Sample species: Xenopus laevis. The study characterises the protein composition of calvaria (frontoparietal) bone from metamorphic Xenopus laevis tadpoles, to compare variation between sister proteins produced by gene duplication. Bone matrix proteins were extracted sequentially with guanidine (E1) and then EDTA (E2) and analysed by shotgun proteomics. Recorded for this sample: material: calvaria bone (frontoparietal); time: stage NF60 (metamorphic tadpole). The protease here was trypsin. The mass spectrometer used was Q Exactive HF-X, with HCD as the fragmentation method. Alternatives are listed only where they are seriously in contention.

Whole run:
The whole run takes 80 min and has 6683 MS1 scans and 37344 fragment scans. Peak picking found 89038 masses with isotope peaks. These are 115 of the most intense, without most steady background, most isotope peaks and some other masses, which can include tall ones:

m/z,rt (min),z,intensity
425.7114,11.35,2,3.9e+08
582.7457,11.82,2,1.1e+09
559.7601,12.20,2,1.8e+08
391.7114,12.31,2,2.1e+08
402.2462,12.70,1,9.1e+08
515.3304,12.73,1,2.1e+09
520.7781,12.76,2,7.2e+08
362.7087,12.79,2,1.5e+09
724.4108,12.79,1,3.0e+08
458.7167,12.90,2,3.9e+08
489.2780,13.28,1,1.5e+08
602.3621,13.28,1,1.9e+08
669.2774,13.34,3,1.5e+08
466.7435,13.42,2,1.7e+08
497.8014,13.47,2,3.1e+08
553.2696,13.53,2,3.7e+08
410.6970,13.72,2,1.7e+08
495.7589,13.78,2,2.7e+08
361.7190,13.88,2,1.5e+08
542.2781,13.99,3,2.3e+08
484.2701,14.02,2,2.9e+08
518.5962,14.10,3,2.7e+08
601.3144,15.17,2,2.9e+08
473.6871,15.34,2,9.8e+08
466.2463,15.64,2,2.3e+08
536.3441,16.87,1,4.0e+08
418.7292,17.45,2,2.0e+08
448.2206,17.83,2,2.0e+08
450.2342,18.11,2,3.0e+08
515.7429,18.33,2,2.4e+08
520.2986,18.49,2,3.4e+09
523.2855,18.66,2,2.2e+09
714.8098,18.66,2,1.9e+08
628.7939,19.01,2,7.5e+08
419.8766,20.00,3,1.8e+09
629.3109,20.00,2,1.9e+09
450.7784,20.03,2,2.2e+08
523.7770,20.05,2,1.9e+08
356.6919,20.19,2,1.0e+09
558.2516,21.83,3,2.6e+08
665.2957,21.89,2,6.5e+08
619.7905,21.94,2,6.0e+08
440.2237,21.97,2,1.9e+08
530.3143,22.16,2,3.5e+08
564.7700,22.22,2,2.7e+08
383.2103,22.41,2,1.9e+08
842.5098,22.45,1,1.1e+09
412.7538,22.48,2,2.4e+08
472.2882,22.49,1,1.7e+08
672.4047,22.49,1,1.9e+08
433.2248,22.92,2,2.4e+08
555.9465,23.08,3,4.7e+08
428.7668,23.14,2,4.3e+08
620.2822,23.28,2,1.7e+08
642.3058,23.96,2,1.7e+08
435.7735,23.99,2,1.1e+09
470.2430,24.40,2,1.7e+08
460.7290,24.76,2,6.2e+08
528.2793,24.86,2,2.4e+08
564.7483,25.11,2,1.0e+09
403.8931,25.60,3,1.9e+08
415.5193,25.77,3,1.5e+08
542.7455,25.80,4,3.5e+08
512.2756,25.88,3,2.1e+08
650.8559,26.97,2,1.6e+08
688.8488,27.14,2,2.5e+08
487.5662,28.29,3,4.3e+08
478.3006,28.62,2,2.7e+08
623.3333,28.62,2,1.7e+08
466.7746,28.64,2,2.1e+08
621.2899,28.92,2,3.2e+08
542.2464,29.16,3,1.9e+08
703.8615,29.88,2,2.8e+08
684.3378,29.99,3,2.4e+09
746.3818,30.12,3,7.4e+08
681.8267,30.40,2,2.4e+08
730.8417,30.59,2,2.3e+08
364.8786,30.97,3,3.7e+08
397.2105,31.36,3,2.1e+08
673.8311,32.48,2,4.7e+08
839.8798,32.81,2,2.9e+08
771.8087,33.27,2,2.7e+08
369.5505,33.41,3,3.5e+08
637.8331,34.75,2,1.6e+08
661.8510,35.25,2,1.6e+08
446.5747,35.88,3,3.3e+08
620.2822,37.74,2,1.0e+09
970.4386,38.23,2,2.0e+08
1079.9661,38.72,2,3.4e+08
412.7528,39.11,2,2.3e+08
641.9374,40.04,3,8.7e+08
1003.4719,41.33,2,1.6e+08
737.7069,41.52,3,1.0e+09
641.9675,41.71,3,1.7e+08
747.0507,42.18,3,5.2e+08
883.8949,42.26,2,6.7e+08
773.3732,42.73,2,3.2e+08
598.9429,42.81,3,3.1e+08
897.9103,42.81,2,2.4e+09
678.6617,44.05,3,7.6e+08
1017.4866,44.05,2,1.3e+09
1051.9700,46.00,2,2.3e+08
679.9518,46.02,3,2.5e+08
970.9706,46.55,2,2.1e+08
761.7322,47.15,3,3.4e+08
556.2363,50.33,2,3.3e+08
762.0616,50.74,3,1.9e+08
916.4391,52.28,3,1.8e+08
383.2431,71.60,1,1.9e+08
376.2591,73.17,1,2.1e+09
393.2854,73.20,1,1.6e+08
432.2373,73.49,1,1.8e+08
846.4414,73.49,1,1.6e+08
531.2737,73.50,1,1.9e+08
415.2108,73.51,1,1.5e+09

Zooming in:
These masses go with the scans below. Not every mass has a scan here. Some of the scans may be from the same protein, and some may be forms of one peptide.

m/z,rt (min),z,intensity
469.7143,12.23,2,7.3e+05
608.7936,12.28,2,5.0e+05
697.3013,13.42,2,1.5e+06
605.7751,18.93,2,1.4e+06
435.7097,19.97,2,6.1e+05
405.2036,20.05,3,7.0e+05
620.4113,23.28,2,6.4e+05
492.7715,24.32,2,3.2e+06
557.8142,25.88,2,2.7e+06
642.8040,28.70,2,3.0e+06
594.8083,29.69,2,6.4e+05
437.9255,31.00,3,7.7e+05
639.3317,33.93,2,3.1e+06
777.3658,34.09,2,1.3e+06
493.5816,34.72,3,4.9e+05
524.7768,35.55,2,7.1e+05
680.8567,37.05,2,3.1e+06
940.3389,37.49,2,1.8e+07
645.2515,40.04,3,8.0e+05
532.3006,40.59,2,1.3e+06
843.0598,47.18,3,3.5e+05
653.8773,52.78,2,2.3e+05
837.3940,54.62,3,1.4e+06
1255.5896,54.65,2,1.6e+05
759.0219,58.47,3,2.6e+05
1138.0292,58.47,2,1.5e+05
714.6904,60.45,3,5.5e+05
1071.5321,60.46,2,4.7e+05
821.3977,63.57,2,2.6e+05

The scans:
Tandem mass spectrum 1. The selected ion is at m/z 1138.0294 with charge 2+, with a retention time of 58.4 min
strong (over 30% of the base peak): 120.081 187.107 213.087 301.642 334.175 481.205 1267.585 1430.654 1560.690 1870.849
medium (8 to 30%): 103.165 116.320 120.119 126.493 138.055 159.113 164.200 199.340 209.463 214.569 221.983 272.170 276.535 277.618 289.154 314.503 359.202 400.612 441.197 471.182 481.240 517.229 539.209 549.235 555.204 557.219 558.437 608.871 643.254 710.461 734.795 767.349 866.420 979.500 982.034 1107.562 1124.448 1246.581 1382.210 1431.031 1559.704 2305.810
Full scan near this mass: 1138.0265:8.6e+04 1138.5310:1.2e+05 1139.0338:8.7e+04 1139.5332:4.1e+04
Identified fragments: 272.170 -> y2 | 359.202 -> y3 | 767.349 -> y6 | 866.420 -> y7 | 979.500 -> y8 | 1107.562 -> y9 | 1267.585 -> y10 | 1430.654 -> y11 | 1559.704 -> y12 | 1870.849 -> y15 | 187.107 -> b2 | 334.175 -> b3 | 159.113 -> a2 | 441.197 -> internal PDVE | 120.081 -> imm F
ID: SVFAPDVEYC[Carbamidomethyl]QLVC[Carbamidomethyl]TFSPR [confident]
Protein: Plasma kallikrein B1 isoform X1 (klkb1.L, A0A8J1M5A3)

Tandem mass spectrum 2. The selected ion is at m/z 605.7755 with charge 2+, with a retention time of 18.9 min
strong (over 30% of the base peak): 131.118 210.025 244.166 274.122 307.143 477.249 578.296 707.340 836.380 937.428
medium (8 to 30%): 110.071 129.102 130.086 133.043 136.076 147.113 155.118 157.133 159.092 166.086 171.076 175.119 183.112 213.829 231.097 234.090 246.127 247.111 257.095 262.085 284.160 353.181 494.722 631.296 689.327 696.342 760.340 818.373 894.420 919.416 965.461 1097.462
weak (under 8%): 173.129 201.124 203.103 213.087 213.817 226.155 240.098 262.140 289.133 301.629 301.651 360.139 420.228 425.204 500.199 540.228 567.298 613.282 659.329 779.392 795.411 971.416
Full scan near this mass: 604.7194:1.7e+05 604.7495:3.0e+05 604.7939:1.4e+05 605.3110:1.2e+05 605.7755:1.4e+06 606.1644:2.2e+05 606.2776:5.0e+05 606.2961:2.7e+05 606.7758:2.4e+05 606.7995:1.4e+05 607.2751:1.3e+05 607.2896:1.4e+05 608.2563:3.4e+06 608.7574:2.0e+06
Identified fragments: 147.113 -> y1 | 307.143 -> y2 | 420.228 -> y3 | 477.249 -> y4 | 578.296 -> y5 | 707.340 -> y6 | 836.380 -> y7 | 937.428 -> y8 | 1097.462 -> y9 | 274.122 -> b2 | 129.102 -> y1-H2O | 130.086 -> y1-NH3 | 289.133 -> y2-H2O | 689.327 -> y6-H2O | 818.373 -> y7-H2O | 919.416 -> y8-H2O | 540.228 -> y9-H2O(2+) | 246.127 -> a2 | 360.139 -> internal TEE | 133.043 -> imm C(cam)
ID: LC[Carbamidomethyl]TEETGLC[Carbamidomethyl]K [confident]
Protein: Protein canopy homolog 1 (cnpy1, Q5M7D4)

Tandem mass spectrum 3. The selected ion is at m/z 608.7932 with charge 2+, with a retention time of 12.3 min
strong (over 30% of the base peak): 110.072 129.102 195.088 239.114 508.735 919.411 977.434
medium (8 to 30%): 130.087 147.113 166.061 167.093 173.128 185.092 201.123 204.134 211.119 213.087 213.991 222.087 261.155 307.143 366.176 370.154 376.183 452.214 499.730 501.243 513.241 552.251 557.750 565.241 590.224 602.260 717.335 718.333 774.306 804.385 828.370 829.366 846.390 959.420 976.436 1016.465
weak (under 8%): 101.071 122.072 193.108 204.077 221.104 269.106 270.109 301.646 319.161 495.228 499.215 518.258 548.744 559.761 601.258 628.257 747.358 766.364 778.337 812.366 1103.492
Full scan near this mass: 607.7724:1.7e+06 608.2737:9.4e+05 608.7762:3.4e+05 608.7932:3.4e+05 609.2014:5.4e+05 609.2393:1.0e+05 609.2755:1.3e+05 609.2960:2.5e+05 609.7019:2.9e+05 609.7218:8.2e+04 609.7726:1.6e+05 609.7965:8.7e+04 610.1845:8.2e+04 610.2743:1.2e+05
Identified fragments: 147.113 -> y1 | 261.155 -> y2 | 518.258 -> y4 | 747.358 -> y6 | 804.385 -> y7 | 919.411 -> y8 | 1016.465 -> y9 | 508.735 -> y9(2+) | 1103.492 -> y10 | 552.251 -> y10(2+) | 201.123 -> b2 | 828.370 -> b8 | 129.102 -> y1-H2O | 130.087 -> y1-NH3 | 499.730 -> y9-H2O(2+) | 452.214 -> b5-H2O | 173.128 -> a2 | 270.109 -> internal PDG | 499.215 -> internal PDGTQ | 628.257 -> internal PDGTQE | 101.071 -> imm Q
ID: ISPDGTQEQNK [confident]
Protein: a variant or close relative of Protein canopy homolog 1 (cnpy1, Q5M7D4)

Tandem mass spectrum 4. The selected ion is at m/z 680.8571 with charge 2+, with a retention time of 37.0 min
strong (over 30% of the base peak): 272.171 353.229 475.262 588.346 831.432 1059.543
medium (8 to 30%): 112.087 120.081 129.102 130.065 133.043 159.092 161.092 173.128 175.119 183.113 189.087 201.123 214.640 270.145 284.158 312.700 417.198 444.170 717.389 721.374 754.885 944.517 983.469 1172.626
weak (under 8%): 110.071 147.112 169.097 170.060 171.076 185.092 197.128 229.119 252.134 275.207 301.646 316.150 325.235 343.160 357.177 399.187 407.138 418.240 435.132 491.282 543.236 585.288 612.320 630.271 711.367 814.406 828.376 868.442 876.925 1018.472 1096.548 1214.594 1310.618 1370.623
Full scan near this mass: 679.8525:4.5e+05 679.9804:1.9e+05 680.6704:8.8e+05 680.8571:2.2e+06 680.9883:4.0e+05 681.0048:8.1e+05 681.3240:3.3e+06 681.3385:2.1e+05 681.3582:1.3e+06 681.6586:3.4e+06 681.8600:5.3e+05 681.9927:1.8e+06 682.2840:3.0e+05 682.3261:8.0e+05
Identified fragments: 175.119 -> y1 | 418.240 -> y4 | 475.262 -> y5 | 588.346 -> y6 | 717.389 -> y7 | 831.432 -> y8 | 944.517 -> y9 | 1059.543 -> y10 | 1172.626 -> y11 | 189.087 -> b2 | 417.198 -> b4 | 814.406 -> y8-NH3 | 171.076 -> b2-H2O | 284.158 -> b3-H2O | 399.187 -> b4-H2O | 868.442 -> b8-H2O | 983.469 -> b10-NH3 | 161.092 -> a2 | 173.128 -> internal SL-CO | 183.113 -> internal SL-H2O | 201.123 -> internal SL | 229.119 -> internal LD | 316.150 -> internal SLD | 343.160 -> internal DLN | 357.177 -> internal LNE | 112.087 -> imm R-NH3
ID: TSLDLNEIGGSVR [confident]
Protein: Coagulation factor VII-like (LOC121393819, A0A1L8GAX6)

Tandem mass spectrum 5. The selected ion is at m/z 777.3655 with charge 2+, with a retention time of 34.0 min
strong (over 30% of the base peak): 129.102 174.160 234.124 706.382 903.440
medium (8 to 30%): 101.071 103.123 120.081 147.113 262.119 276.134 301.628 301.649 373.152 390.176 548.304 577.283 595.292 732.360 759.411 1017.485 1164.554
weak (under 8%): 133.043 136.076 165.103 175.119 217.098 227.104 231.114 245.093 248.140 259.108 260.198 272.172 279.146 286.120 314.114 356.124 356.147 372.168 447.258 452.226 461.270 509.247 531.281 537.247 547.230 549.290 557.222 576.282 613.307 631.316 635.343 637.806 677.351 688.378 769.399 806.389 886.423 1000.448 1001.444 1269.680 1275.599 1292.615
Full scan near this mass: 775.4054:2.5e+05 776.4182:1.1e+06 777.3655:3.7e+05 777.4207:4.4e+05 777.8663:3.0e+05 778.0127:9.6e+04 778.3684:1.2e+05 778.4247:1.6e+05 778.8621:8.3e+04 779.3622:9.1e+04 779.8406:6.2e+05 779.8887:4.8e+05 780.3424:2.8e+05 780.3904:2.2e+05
Identified fragments: 147.113 -> y1 | 260.198 -> y2 | 461.270 -> y4 | 548.304 -> y5 | 677.351 -> y6 | 806.389 -> y7 | 903.440 -> y8 | 452.226 -> y8(2+) | 1017.485 -> y9 | 509.247 -> y9(2+) | 1164.554 -> y10 | 1292.615 -> y11 | 262.119 -> b2 | 390.176 -> b3 | 537.247 -> b4 | 129.102 -> y1-H2O | 531.281 -> y5-NH3 | 886.423 -> y8-NH3 | 1275.599 -> y11-NH3 | 637.806 -> y11-H2O(2+) | 245.093 -> b2-NH3 | 372.168 -> b3-H2O | 373.152 -> b3-NH3 | 234.124 -> a2 | 227.104 -> internal PE | 248.140 -> internal FQ-CO | 276.134 -> internal FQ | 356.147 -> internal PEE | 557.222 -> internal PEESN | 101.071 -> imm Q | 120.081 -> imm F
ID: NFQFNPEESNSLK [confident]
Protein: Protein canopy homolog 1 (cnpy1, Q5M7D4)

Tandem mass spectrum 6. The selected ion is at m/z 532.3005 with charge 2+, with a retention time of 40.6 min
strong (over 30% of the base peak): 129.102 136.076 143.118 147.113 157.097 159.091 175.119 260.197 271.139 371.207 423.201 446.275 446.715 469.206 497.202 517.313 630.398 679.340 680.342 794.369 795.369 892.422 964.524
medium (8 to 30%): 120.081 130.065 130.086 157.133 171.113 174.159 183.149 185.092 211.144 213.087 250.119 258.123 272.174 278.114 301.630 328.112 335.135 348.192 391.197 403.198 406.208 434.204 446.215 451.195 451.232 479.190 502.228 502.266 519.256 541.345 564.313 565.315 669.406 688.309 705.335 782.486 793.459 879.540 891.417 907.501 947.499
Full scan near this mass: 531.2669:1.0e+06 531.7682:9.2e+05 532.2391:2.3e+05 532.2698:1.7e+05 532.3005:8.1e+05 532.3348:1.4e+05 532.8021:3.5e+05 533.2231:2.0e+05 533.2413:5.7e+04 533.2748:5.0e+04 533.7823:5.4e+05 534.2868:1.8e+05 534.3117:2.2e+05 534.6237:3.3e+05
Identified fragments: 147.113 -> y1 | 260.197 -> y2 | 446.275 -> y3 | 517.313 -> y4 | 630.398 -> y5 | 793.459 -> y6 | 907.501 -> y7 | 964.524 -> y8 | 157.097 -> b2 | 271.139 -> b3 | 434.204 -> b4 | 130.086 -> y1-NH3 | 947.499 -> y8-NH3 | 129.102 -> a2 | 406.208 -> a4 | 335.135 -> internal GNY | 348.192 -> internal YIA | 371.207 -> internal IAW | 391.197 -> internal NYI | 136.076 -> imm Y | 159.091 -> imm W
ID: VGNYIAWIK [confident]
Protein: Coagulation factor VII-like (LOC121393819, A0A1L8GAX6)

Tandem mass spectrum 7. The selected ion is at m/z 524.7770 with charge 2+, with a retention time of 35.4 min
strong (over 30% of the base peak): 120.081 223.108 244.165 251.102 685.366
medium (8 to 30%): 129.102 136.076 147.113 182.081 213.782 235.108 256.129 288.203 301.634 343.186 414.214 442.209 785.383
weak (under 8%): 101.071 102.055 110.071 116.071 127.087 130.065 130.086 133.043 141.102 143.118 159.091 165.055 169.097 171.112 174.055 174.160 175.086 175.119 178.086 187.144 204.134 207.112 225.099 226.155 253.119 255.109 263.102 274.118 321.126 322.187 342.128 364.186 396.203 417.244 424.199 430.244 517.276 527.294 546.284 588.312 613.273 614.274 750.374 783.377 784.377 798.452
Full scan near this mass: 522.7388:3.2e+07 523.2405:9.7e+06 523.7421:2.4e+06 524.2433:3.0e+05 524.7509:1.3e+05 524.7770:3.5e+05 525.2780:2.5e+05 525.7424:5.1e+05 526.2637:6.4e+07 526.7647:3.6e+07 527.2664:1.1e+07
Identified fragments: 147.113 -> y1 | 244.165 -> y2 | 430.244 -> y3 | 517.276 -> y4 | 588.312 -> y5 | 685.366 -> y6 | 343.186 -> y6(2+) | 798.452 -> y7 | 251.102 -> b2 | 364.186 -> b3 | 129.102 -> y1-H2O | 130.086 -> y1-NH3 | 226.155 -> y2-H2O | 223.108 -> a2 | 141.102 -> internal PA-CO | 169.097 -> internal PA | 256.129 -> internal PAS | 274.118 -> internal SW | 442.209 -> internal PASW | 136.076 -> imm Y | 159.091 -> imm W
ID: SYLPASWPK [confident]
Protein: Plasma kallikrein B1 isoform X1 (klkb1.L, A0A8J1M5A3)

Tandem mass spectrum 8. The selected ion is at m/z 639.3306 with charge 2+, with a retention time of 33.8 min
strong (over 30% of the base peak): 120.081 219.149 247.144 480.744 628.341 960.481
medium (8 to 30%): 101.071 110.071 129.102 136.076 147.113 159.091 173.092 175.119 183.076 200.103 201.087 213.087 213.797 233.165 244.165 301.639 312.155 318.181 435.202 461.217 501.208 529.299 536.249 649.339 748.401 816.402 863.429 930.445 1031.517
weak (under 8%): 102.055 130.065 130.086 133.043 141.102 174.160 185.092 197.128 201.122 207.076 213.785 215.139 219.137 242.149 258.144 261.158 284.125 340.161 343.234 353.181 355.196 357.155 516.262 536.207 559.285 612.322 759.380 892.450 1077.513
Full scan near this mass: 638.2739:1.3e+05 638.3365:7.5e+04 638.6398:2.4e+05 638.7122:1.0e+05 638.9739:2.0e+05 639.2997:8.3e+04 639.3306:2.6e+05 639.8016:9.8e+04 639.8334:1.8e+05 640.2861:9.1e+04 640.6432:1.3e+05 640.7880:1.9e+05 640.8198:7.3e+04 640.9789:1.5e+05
Identified fragments: 147.113 -> y1 | 435.202 -> y3 | 536.249 -> y4 | 649.339 -> y5 | 748.401 -> y6 | 863.429 -> y7 | 960.481 -> y8 | 480.744 -> y8(2+) | 1031.517 -> y9 | 516.262 -> y9(2+) | 247.144 -> b2 | 318.181 -> b3 | 129.102 -> y1-H2O | 130.086 -> y1-NH3 | 258.144 -> y2-NH3 | 219.149 -> a2 | 185.092 -> internal PD-CO | 197.128 -> internal LT-H2O | 213.087 -> internal PD | 215.139 -> internal LT | 284.125 -> internal APD | 312.155 -> internal PDV | 101.071 -> imm Q | 120.081 -> imm F | 133.043 -> imm C(cam)
ID: VFAPDVLTC[Carbamidomethyl]QK [confident]
Protein: Plasma kallikrein B1 isoform X1 (klkb1.L, A0A8J1M5A3)

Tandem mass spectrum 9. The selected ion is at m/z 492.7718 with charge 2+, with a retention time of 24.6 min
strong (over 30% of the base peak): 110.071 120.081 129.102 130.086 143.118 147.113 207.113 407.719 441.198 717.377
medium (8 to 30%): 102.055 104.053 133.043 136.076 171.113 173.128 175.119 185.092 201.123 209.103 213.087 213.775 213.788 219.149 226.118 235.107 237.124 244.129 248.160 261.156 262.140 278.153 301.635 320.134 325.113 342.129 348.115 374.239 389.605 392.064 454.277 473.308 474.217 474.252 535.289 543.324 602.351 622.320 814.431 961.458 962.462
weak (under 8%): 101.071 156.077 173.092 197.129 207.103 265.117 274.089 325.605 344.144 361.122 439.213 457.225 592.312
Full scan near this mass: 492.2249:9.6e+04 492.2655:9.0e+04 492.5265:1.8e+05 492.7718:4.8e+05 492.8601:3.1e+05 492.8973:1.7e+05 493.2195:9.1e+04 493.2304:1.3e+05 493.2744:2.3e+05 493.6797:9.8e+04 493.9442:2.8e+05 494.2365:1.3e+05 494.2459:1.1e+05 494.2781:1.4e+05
Identified fragments: 147.113 -> y1 | 261.156 -> y2 | 374.239 -> y3 | 473.308 -> y4 | 602.351 -> y5 | 717.377 -> y6 | 814.431 -> y7 | 407.719 -> y7(2+) | 171.113 -> b2 | 129.102 -> y1-H2O | 130.086 -> y1-NH3 | 244.129 -> y2-NH3 | 143.118 -> a2 | 342.129 -> internal PDE | 344.144 -> internal DEV | 441.198 -> internal PDEV | 102.055 -> imm E
ID: GIPDEVINK [confident]
Protein: Plasma kallikrein B1 isoform X1 (klkb1.L, A0A8J1M5A3)

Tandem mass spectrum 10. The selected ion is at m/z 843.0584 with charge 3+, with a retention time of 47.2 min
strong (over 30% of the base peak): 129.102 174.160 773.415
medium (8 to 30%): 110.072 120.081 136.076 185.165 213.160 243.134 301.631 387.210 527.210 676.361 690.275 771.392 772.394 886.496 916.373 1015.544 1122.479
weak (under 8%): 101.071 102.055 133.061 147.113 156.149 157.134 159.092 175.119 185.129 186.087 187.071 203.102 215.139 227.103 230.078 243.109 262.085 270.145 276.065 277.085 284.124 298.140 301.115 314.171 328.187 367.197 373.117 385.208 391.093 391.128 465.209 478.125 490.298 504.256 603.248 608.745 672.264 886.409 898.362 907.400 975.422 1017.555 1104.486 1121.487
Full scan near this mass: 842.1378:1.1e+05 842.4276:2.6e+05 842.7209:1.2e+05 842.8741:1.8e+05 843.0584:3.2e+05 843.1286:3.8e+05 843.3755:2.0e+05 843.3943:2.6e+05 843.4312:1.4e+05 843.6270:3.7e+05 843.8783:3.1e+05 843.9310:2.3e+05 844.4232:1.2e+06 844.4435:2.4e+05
Identified fragments: 175.119 -> y1 | 490.298 -> y4 | 676.361 -> y6 | 773.415 -> y7 | 387.210 -> y7(2+) | 886.496 -> y8 | 1015.544 -> y9 | 975.422 -> b9 | 1122.479 -> b10 | 270.145 -> b3-H2O | 1104.486 -> b10-H2O | 284.124 -> internal PGE | 373.117 -> internal NM[Oxidation]E-H2O | 391.128 -> internal NM[Oxidation]E | 101.071 -> imm Q | 102.055 -> imm E | 120.081 -> imm F
ID: SSLGC[Carbamidomethyl]QNDLFQNM[Oxidation]ELPGETLTR picked at isotope +1 [fairly confident]
Protein: Plasma kallikrein B1 isoform X1 (klkb1.L, A0A8J1M5A3)

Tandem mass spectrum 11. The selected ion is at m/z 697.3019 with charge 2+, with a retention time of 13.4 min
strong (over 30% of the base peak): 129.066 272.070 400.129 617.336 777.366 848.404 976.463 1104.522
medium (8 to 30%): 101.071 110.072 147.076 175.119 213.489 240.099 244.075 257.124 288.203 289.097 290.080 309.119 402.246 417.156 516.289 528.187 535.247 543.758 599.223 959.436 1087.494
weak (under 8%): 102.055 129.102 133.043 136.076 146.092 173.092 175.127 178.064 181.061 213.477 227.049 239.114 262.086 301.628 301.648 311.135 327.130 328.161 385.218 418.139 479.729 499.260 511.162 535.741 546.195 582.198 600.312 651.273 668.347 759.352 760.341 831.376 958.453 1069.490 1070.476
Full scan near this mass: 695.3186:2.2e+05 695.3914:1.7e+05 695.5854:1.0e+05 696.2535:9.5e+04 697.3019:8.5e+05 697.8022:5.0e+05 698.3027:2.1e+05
Identified fragments: 175.119 -> y1 | 288.203 -> y2 | 402.246 -> y3 | 516.289 -> y4 | 617.336 -> y5 | 777.366 -> y6 | 848.404 -> y7 | 976.463 -> y8 | 1104.522 -> y9 | 290.080 -> b2 | 418.139 -> b3 | 546.195 -> b4 | 385.218 -> y3-NH3 | 499.260 -> y4-NH3 | 600.312 -> y5-NH3 | 759.352 -> y6-H2O | 760.341 -> y6-NH3 | 831.376 -> y7-NH3 | 958.453 -> y8-H2O | 959.436 -> y8-NH3 | 479.729 -> y8-H2O(2+) | 1087.494 -> y9-NH3 | 543.758 -> y9-H2O(2+) | 272.070 -> b2-H2O | 400.129 -> b3-H2O | 528.187 -> b4-H2O | 599.223 -> b5-H2O | 102.055 -> a1 | 262.086 -> a2 | 257.124 -> internal QQ | 289.097 -> internal C[Carbamidomethyl]Q | 328.161 -> internal QQA | 417.156 -> internal C[Carbamidomethyl]QQ | 101.071 -> imm Q | 133.043 -> imm C(cam)
ID: EC[Carbamidomethyl]QQAC[Carbamidomethyl]TNNIR [confident]
Protein: Plasma kallikrein B1 isoform X1 (klkb1.L, A0A8J1M5A3)

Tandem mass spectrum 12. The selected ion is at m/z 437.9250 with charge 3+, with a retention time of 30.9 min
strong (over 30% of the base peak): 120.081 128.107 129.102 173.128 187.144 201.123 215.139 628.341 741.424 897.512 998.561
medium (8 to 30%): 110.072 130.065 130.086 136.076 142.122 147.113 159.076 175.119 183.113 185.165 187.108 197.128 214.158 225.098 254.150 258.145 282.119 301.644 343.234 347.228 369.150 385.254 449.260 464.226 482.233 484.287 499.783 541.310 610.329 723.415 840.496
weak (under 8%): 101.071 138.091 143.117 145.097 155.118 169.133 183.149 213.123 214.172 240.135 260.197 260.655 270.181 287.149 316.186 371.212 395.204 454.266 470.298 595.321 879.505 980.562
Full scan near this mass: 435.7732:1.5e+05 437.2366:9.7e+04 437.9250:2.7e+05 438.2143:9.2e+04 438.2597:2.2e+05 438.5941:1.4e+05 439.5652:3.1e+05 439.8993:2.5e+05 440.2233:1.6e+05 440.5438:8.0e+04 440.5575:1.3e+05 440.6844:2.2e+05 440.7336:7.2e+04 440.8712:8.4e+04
Identified fragments: 147.113 -> y1 | 260.197 -> y2 | 347.228 -> y3 | 484.287 -> y4 | 541.310 -> y5 | 628.341 -> y6 | 741.424 -> y7 | 371.212 -> y7(2+) | 840.496 -> y8 | 897.512 -> y9 | 449.260 -> y9(2+) | 998.561 -> y10 | 499.783 -> y10(2+) | 201.123 -> b2 | 129.102 -> y1-H2O | 130.086 -> y1-NH3 | 610.329 -> y6-H2O | 723.415 -> y7-H2O | 879.505 -> y9-H2O | 183.113 -> b2-H2O | 454.266 -> b5-H2O | 173.128 -> a2 | 159.076 -> internal TG | 187.144 -> internal TL-CO | 197.128 -> internal TL-H2O | 215.139 -> internal TL | 225.098 -> internal HS | 240.135 -> internal TGV-H2O | 258.145 -> internal TGV | 270.181 -> internal GVI | 282.119 -> internal SGH | 316.186 -> internal TLT | 369.150 -> internal SGHS | 395.204 -> internal ISGH | 110.072 -> imm H
ID: VTLTGVISGHSLK [confident]
Protein: Plasma kallikrein B1 isoform X1 (klkb1.L, A0A8J1M5A3)

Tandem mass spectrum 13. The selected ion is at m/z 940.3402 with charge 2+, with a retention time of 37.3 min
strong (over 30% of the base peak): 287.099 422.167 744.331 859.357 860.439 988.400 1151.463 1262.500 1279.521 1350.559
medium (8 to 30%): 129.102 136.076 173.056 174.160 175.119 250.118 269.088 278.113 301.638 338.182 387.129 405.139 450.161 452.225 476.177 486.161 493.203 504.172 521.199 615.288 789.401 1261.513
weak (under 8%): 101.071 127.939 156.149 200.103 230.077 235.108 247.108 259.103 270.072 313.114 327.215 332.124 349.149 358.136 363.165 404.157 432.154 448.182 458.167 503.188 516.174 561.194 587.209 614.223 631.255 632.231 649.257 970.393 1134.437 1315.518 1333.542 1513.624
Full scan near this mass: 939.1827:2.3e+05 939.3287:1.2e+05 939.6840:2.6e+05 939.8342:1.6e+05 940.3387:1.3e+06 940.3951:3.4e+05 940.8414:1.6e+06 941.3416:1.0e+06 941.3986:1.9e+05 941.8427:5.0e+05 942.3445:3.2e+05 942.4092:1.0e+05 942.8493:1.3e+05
Identified fragments: nothing assigned
ID: unknown

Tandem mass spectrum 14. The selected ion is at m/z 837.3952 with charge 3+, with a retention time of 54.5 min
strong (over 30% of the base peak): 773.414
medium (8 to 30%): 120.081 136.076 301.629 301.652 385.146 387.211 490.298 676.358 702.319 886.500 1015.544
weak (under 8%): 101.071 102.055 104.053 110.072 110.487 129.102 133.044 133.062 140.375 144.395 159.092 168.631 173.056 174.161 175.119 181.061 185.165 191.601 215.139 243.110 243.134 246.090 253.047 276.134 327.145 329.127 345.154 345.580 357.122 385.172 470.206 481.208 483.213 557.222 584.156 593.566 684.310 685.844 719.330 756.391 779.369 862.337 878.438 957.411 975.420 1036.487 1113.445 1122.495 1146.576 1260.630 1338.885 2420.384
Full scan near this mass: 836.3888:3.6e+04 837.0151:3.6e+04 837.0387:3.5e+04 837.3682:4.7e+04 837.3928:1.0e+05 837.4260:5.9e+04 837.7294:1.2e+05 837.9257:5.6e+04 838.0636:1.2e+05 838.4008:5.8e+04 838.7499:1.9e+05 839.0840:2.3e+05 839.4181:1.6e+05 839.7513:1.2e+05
Identified fragments: 175.119 -> y1 | 490.298 -> y4 | 676.358 -> y6 | 773.414 -> y7 | 387.211 -> y7(2+) | 886.500 -> y8 | 1015.544 -> y9 | 1146.576 -> y10 | 1260.630 -> y11 | 779.369 -> y20(3+) | 862.337 -> b8 | 975.420 -> b9 | 1122.495 -> b10 | 756.391 -> y7-NH3 | 685.844 -> y12-H2O(2+) | 957.411 -> b9-H2O | 215.139 -> internal TL | 243.110 -> internal QN | 243.134 -> internal EL | 246.090 -> internal NM | 276.134 -> internal FQ | 385.172 -> internal PGET | 101.071 -> imm Q | 102.055 -> imm E | 104.053 -> imm M | 120.081 -> imm F | 133.044 -> imm C(cam)
ID: SSLGC[Carbamidomethyl]QNDLFQNMELPGETLTR [confident]
Protein: Plasma kallikrein B1 isoform X1 (klkb1.L, A0A8J1M5A3)

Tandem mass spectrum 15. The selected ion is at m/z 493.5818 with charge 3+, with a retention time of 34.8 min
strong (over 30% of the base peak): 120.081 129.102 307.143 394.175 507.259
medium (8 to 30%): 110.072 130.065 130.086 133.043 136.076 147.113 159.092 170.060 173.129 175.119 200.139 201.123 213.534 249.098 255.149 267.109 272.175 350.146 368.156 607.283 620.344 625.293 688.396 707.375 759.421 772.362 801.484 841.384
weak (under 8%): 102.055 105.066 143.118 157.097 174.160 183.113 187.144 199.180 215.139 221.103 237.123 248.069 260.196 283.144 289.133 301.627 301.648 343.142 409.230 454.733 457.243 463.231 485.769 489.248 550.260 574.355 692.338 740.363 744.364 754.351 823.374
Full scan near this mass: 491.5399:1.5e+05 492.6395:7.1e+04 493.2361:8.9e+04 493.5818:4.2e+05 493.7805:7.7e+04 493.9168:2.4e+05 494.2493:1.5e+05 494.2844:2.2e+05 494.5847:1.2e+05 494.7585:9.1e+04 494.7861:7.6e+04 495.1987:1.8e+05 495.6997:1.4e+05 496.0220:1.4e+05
Identified fragments: 147.113 -> y1 | 307.143 -> y2 | 394.175 -> y3 | 507.259 -> y4 | 620.344 -> y5 | 707.375 -> y6 | 267.109 -> b2 | 368.156 -> b3 | 625.293 -> b6 | 772.362 -> b7 | 129.102 -> y1-H2O | 130.086 -> y1-NH3 | 289.133 -> y2-H2O | 489.248 -> y4-H2O | 249.098 -> b2-H2O | 350.146 -> b3-H2O | 463.231 -> b4-H2O | 550.260 -> b5-H2O | 607.283 -> b6-H2O | 754.351 -> b7-H2O | 841.384 -> b8-H2O | 102.055 -> a1 | 744.364 -> a7 | 173.129 -> internal IS-CO | 183.113 -> internal IS-H2O | 187.144 -> internal TI-CO | 201.123 -> internal IS | 215.139 -> internal TI | 248.069 -> internal SC[Carbamidomethyl] | 110.072 -> imm H | 120.081 -> imm F | 133.043 -> imm C(cam)
ID: EHTISGFSLLSC[Carbamidomethyl]K [confident]
Protein: Plasma kallikrein B1 isoform X1 (klkb1.L, A0A8J1M5A3)

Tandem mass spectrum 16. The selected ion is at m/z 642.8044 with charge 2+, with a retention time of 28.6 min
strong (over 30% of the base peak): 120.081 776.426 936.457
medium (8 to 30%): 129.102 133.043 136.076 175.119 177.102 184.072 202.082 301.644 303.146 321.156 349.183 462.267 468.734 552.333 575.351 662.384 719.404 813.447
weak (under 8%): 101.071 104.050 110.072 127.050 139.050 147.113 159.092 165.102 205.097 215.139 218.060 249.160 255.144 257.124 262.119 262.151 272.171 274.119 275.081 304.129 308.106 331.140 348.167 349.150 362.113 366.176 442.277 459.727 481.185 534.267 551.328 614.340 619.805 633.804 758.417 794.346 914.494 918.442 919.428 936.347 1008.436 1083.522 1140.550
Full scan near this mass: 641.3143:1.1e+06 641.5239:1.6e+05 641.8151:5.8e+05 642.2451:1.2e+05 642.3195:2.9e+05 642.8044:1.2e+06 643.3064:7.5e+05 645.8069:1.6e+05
Identified fragments: 175.119 -> y1 | 262.151 -> y2 | 349.183 -> y3 | 462.267 -> y4 | 575.351 -> y5 | 662.384 -> y6 | 719.404 -> y7 | 776.426 -> y8 | 936.457 -> y9 | 468.734 -> y9(2+) | 1083.522 -> y10 | 1140.550 -> y11 | 202.082 -> b3 | 349.150 -> b4 | 758.417 -> y8-H2O | 918.442 -> y9-H2O | 919.428 -> y9-NH3 | 459.727 -> y9-H2O(2+) | 127.050 -> b2-H2O | 184.072 -> b3-H2O | 331.140 -> b4-H2O | 321.156 -> a4 | 633.804 -> precursor-H2O(2+) | 177.102 -> internal GF-CO | 205.097 -> internal GF | 218.060 -> internal C[Carbamidomethyl]G | 275.081 -> internal C[Carbamidomethyl]GG | 308.106 -> internal FC[Carbamidomethyl] | 362.113 -> internal C[Carbamidomethyl]GGS | 120.081 -> imm F | 133.043 -> imm C(cam)
ID: GSGFC[Carbamidomethyl]GGSLISSR [confident]
Protein: Coagulation factor VII-like (LOC121393819, A0A1L8GAX6)

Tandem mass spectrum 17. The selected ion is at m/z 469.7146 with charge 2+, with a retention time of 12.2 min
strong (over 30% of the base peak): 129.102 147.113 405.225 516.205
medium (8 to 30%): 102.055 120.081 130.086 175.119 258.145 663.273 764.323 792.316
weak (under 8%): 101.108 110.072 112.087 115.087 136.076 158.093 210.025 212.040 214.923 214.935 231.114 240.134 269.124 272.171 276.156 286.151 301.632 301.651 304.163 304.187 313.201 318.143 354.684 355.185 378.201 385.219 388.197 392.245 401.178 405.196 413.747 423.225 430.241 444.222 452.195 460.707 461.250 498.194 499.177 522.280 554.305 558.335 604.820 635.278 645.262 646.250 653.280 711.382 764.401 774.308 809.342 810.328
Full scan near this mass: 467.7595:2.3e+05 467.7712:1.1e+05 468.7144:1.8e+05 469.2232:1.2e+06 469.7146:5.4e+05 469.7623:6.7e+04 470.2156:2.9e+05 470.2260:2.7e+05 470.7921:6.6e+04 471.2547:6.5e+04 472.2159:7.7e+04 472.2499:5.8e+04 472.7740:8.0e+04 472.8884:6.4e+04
Identified fragments: 147.113 -> y1 | 276.156 -> y2 | 423.225 -> y3 | 653.280 -> y5 | 405.196 -> y6(2+) | 286.151 -> b2 | 401.178 -> b3 | 516.205 -> b4 | 663.273 -> b5 | 792.316 -> b6 | 129.102 -> y1-H2O | 130.086 -> y1-NH3 | 258.145 -> y2-H2O | 269.124 -> b2-NH3 | 498.194 -> b4-H2O | 499.177 -> b4-NH3 | 645.262 -> b5-H2O | 646.250 -> b5-NH3 | 774.308 -> b6-H2O | 102.055 -> a1 | 635.278 -> a5 | 764.323 -> a6 | 460.707 -> precursor-H2O(2+) | 101.108 -> imm K | 112.087 -> imm R-NH3 | 120.081 -> imm F
ID: ERDDFEK [confident]
Protein: Coagulation factor VII-like (LOC121393819, A0A1L8GAX6)

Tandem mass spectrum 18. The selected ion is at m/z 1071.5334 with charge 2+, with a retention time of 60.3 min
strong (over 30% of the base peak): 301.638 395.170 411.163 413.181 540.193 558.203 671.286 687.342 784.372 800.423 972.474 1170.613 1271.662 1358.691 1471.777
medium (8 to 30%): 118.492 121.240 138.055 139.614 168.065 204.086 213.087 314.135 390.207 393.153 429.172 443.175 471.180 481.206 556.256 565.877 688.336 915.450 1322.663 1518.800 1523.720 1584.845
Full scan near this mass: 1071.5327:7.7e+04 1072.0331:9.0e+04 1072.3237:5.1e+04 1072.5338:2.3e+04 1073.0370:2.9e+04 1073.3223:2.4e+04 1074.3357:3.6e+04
Identified fragments: 390.207 -> y4 | 687.342 -> y7 | 800.423 -> y8 | 915.450 -> y9 | 972.474 -> y10 | 1170.613 -> y12 | 1271.662 -> y13 | 1358.691 -> y14 | 1471.777 -> y15 | 1584.845 -> y16 | 213.087 -> b2 | 558.203 -> b5 | 671.286 -> b6 | 784.372 -> b7 | 540.193 -> b5-H2O | 314.135 -> internal PDT | 443.175 -> internal PDTE | 556.256 -> internal PDTEI
ID: DPDTEILSTVVGDLPAETGGR [confident]
Protein: Coagulation factor VII-like (LOC121393819, A0A1L8GAX6)

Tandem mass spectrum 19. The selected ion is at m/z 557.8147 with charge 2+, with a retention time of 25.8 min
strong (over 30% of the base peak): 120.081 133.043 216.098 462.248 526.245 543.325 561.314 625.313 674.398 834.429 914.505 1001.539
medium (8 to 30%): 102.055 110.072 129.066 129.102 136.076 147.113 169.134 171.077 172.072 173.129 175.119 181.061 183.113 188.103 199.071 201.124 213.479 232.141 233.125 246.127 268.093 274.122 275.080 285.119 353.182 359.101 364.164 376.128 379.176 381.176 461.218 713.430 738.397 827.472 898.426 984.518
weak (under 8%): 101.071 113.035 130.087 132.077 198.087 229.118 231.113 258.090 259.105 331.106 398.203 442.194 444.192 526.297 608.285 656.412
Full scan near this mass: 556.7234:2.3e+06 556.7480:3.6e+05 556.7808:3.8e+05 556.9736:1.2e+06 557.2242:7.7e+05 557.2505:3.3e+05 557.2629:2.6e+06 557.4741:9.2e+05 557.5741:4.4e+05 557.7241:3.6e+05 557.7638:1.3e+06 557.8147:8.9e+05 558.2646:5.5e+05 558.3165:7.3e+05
Identified fragments: 175.119 -> y1 | 543.325 -> y5 | 656.412 -> y6 | 713.430 -> y7 | 827.472 -> y8 | 914.505 -> y9 | 1001.539 -> y10 | 201.124 -> b2 | 526.297 -> y5-NH3 | 984.518 -> y10-NH3 | 183.113 -> b2-H2O | 442.194 -> b5-NH3 | 173.129 -> a2 | 259.105 -> internal SNG
ID: ISSNGLPTGIR [confident]
Protein: Plasma kallikrein B1 isoform X1 (klkb1.L, A0A8J1M5A3)
Further peaks fit a co-eluting peptide: TNC[Carbamidomethyl]LVFM[Oxidation]GR, 2+, precursor 557.26. Ions: 216.098 -> b2 | 232.141 -> y2 | 376.128 -> b3 | 379.176 -> y3 | 526.245 -> y4 | 625.313 -> y5 | 738.397 -> y6 | 898.426 -> y7

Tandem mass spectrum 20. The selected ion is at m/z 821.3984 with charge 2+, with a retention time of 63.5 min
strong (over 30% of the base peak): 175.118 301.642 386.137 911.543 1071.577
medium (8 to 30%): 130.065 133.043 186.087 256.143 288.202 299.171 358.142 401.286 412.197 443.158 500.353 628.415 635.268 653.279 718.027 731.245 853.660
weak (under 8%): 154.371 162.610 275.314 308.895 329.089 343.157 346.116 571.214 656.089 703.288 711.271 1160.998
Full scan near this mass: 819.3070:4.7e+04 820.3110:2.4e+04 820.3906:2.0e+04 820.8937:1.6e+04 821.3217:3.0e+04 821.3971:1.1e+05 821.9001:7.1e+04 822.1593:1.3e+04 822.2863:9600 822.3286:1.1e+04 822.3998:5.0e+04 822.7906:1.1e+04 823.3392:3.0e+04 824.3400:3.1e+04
Identified fragments: 175.118 -> y1 | 288.202 -> y2 | 401.286 -> y3 | 500.353 -> y4 | 628.415 -> y5 | 911.543 -> y7 | 1071.577 -> y8 | 386.137 -> b3 | 443.158 -> b4 | 571.214 -> b5 | 731.245 -> b6 | 358.142 -> a3 | 186.087 -> internal GQ | 299.171 -> internal LGQ | 346.116 -> internal GQC[Carbamidomethyl] | 412.197 -> internal PWQ | 133.043 -> imm C(cam)
ID: C[Pyro-carbamidomethyl]ELGQC[Carbamidomethyl]PWQVLIR [leaning]
Protein: Coagulation factor VII-like (LOC121393819, A0A1L8GAX6), if the peptide is right

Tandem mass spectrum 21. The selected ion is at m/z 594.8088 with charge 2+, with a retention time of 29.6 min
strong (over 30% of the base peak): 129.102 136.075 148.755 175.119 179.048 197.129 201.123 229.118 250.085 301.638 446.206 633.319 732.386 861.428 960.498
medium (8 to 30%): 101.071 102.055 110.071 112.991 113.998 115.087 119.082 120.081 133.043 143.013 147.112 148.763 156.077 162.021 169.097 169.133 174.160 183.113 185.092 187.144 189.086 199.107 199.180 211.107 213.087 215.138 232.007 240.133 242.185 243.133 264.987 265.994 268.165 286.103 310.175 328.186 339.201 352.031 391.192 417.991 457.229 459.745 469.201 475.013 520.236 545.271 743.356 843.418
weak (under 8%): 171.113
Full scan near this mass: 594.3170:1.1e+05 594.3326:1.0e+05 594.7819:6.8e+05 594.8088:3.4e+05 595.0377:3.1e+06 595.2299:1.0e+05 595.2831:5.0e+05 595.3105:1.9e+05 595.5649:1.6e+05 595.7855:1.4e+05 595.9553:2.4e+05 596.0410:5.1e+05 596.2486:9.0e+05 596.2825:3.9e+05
Identified fragments: 175.119 -> y1 | 391.192 -> y3 | 520.236 -> y4 | 633.319 -> y5 | 732.386 -> y6 | 861.428 -> y7 | 960.498 -> y8 | 229.118 -> b2 | 328.186 -> b3 | 457.229 -> b4 | 843.418 -> y7-H2O | 211.107 -> b2-H2O | 310.175 -> b3-H2O | 102.055 -> a1 | 201.123 -> a2
ID: EVVEVLETDR [confident]
Protein: MGC83153 protein (nucb2.S, Q6NTN7)

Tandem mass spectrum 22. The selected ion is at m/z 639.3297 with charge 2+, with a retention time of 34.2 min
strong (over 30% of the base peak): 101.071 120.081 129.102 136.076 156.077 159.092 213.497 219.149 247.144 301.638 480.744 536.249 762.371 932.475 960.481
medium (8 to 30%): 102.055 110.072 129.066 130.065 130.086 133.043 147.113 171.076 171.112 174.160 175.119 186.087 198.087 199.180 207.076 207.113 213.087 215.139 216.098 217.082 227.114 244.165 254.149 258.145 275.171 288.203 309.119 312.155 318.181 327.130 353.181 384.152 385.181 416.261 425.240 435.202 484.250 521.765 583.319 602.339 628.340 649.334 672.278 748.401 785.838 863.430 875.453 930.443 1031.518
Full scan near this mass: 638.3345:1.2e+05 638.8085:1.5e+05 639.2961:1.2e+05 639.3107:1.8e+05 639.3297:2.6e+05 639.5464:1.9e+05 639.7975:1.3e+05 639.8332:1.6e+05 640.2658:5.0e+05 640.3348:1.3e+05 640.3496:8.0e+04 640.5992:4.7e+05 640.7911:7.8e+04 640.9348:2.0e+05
The same precursor as scan 8 and at about the same time. Shared peaks include that scan's y3, y4, y5, y6, y7, y8, y8(2+) and y9.
Identified fragments: 147.113 -> y1 | 275.171 -> y2 | 435.202 -> y3 | 536.249 -> y4 | 649.334 -> y5 | 748.401 -> y6 | 863.430 -> y7 | 960.481 -> y8 | 480.744 -> y8(2+) | 1031.518 -> y9 | 247.144 -> b2 | 318.181 -> b3 | 129.102 -> y1-H2O | 130.086 -> y1-NH3 | 258.145 -> y2-NH3 | 219.149 -> a2 | 312.155 -> internal PDV | 425.240 -> internal PDVL | 101.071 -> imm Q | 120.081 -> imm F | 133.043 -> imm C(cam)
ID: VFAPDVLTC[Carbamidomethyl]QK [confident]
Protein: Plasma kallikrein B1 isoform X1 (klkb1.L, A0A8J1M5A3)

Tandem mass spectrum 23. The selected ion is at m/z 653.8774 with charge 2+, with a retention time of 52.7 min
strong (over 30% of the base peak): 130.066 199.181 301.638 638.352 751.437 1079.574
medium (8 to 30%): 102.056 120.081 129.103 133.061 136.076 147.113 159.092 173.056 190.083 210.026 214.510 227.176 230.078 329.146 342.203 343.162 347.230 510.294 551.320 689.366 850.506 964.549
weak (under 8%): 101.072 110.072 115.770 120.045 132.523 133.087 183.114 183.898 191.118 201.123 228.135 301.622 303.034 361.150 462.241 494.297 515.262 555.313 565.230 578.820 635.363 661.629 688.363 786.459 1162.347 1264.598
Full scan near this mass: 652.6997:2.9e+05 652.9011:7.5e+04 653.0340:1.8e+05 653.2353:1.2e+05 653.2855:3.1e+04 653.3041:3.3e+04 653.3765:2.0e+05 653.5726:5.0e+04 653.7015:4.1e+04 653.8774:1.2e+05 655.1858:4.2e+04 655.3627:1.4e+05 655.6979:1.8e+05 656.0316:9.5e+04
Identified fragments: 147.113 -> y1 | 347.230 -> y3 | 494.297 -> y4 | 551.320 -> y5 | 638.352 -> y6 | 751.437 -> y7 | 850.506 -> y8 | 964.549 -> y9 | 1079.574 -> y10 | 227.176 -> b2 | 342.203 -> b3 | 555.313 -> b5 | 129.103 -> y1-H2O | 199.181 -> a2 | 329.146 -> internal DNV | 343.162 -> internal LDN | 120.081 -> imm F
ID: LLDNVISGFSLK picked at isotope +1 [confident]
Protein: Plasma kallikrein B1 isoform X1 (klkb1.L, A0A8J1M5A3)

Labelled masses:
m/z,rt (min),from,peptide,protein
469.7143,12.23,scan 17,ERDDFEK,Coagulation factor VII-like (A0A1L8GAX6)
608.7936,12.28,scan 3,ISPDGTQEQNK,a variant or close relative of cnpy1
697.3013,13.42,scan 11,EC[Carbamidomethyl]QQAC[Carbamidomethyl]TNNIR,klkb1.L
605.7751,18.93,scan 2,LC[Carbamidomethyl]TEETGLC[Carbamidomethyl]K,cnpy1
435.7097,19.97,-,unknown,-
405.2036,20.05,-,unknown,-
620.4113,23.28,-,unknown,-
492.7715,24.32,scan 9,GIPDEVINK,klkb1.L
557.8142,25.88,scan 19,ISSNGLPTGIR,klkb1.L
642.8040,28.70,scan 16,GSGFC[Carbamidomethyl]GGSLISSR,Coagulation factor VII-like (A0A1L8GAX6)
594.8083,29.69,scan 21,EVVEVLETDR,nucb2.S
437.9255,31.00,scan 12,VTLTGVISGHSLK,klkb1.L
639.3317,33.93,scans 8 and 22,VFAPDVLTC[Carbamidomethyl]QK,klkb1.L
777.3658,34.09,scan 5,NFQFNPEESNSLK,cnpy1
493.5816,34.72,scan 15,EHTISGFSLLSC[Carbamidomethyl]K,klkb1.L
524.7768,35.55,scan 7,SYLPASWPK,klkb1.L
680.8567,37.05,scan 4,TSLDLNEIGGSVR,Coagulation factor VII-like (A0A1L8GAX6)
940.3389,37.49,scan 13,unknown,-
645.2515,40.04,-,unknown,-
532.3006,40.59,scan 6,VGNYIAWIK,Coagulation factor VII-like (A0A1L8GAX6)
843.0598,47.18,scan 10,SSLGC[Carbamidomethyl]QNDLFQNM[Oxidation]ELPGETLTR picked at isotope +1,klkb1.L
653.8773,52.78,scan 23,LLDNVISGFSLK picked at isotope +1,klkb1.L
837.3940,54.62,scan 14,SSLGC[Carbamidomethyl]QNDLFQNMELPGETLTR,klkb1.L
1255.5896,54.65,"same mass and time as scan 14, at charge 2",SSLGC[Carbamidomethyl]QNDLFQNMELPGETLTR,klkb1.L
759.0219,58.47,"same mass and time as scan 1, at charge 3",SVFAPDVEYC[Carbamidomethyl]QLVC[Carbamidomethyl]TFSPR,klkb1.L
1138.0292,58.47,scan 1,SVFAPDVEYC[Carbamidomethyl]QLVC[Carbamidomethyl]TFSPR,klkb1.L
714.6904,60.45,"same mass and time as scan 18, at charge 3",DPDTEILSTVVGDLPAETGGR,Coagulation factor VII-like (A0A1L8GAX6)
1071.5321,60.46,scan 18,DPDTEILSTVVGDLPAETGGR,Coagulation factor VII-like (A0A1L8GAX6)
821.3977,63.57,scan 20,C[Pyro-carbamidomethyl]ELGQC[Carbamidomethyl]PWQVLIR (uncertain),"Coagulation factor VII-like (A0A1L8GAX6), if the peptide is right"

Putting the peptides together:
- Scans 1, 7, 8, 9, 10, 11, 12, 14, 15, 19, 22 and 23: 10 peptides of Plasma kallikrein B1 isoform X1 (klkb1.L, A0A8J1M5A3). These scans cover residues 38-56, 61-69, 89-101, 180-191, 196-228, 263-284, 315-325 and 349-359 of its 641 residues.
- Scans 2, 3 and 5: 3 peptides of Protein canopy homolog 1 (cnpy1, Q5M7D4) or of its close relatives.
- Scans 4, 6, 16, 17 and 18: 5 peptides of Coagulation factor VII-like (LOC121393819, A0A1L8GAX6). These scans cover residues 233-239, 323-343, 364-376, 431-443 and 629-637 of its 655 residues. Scan 20 may belong here too.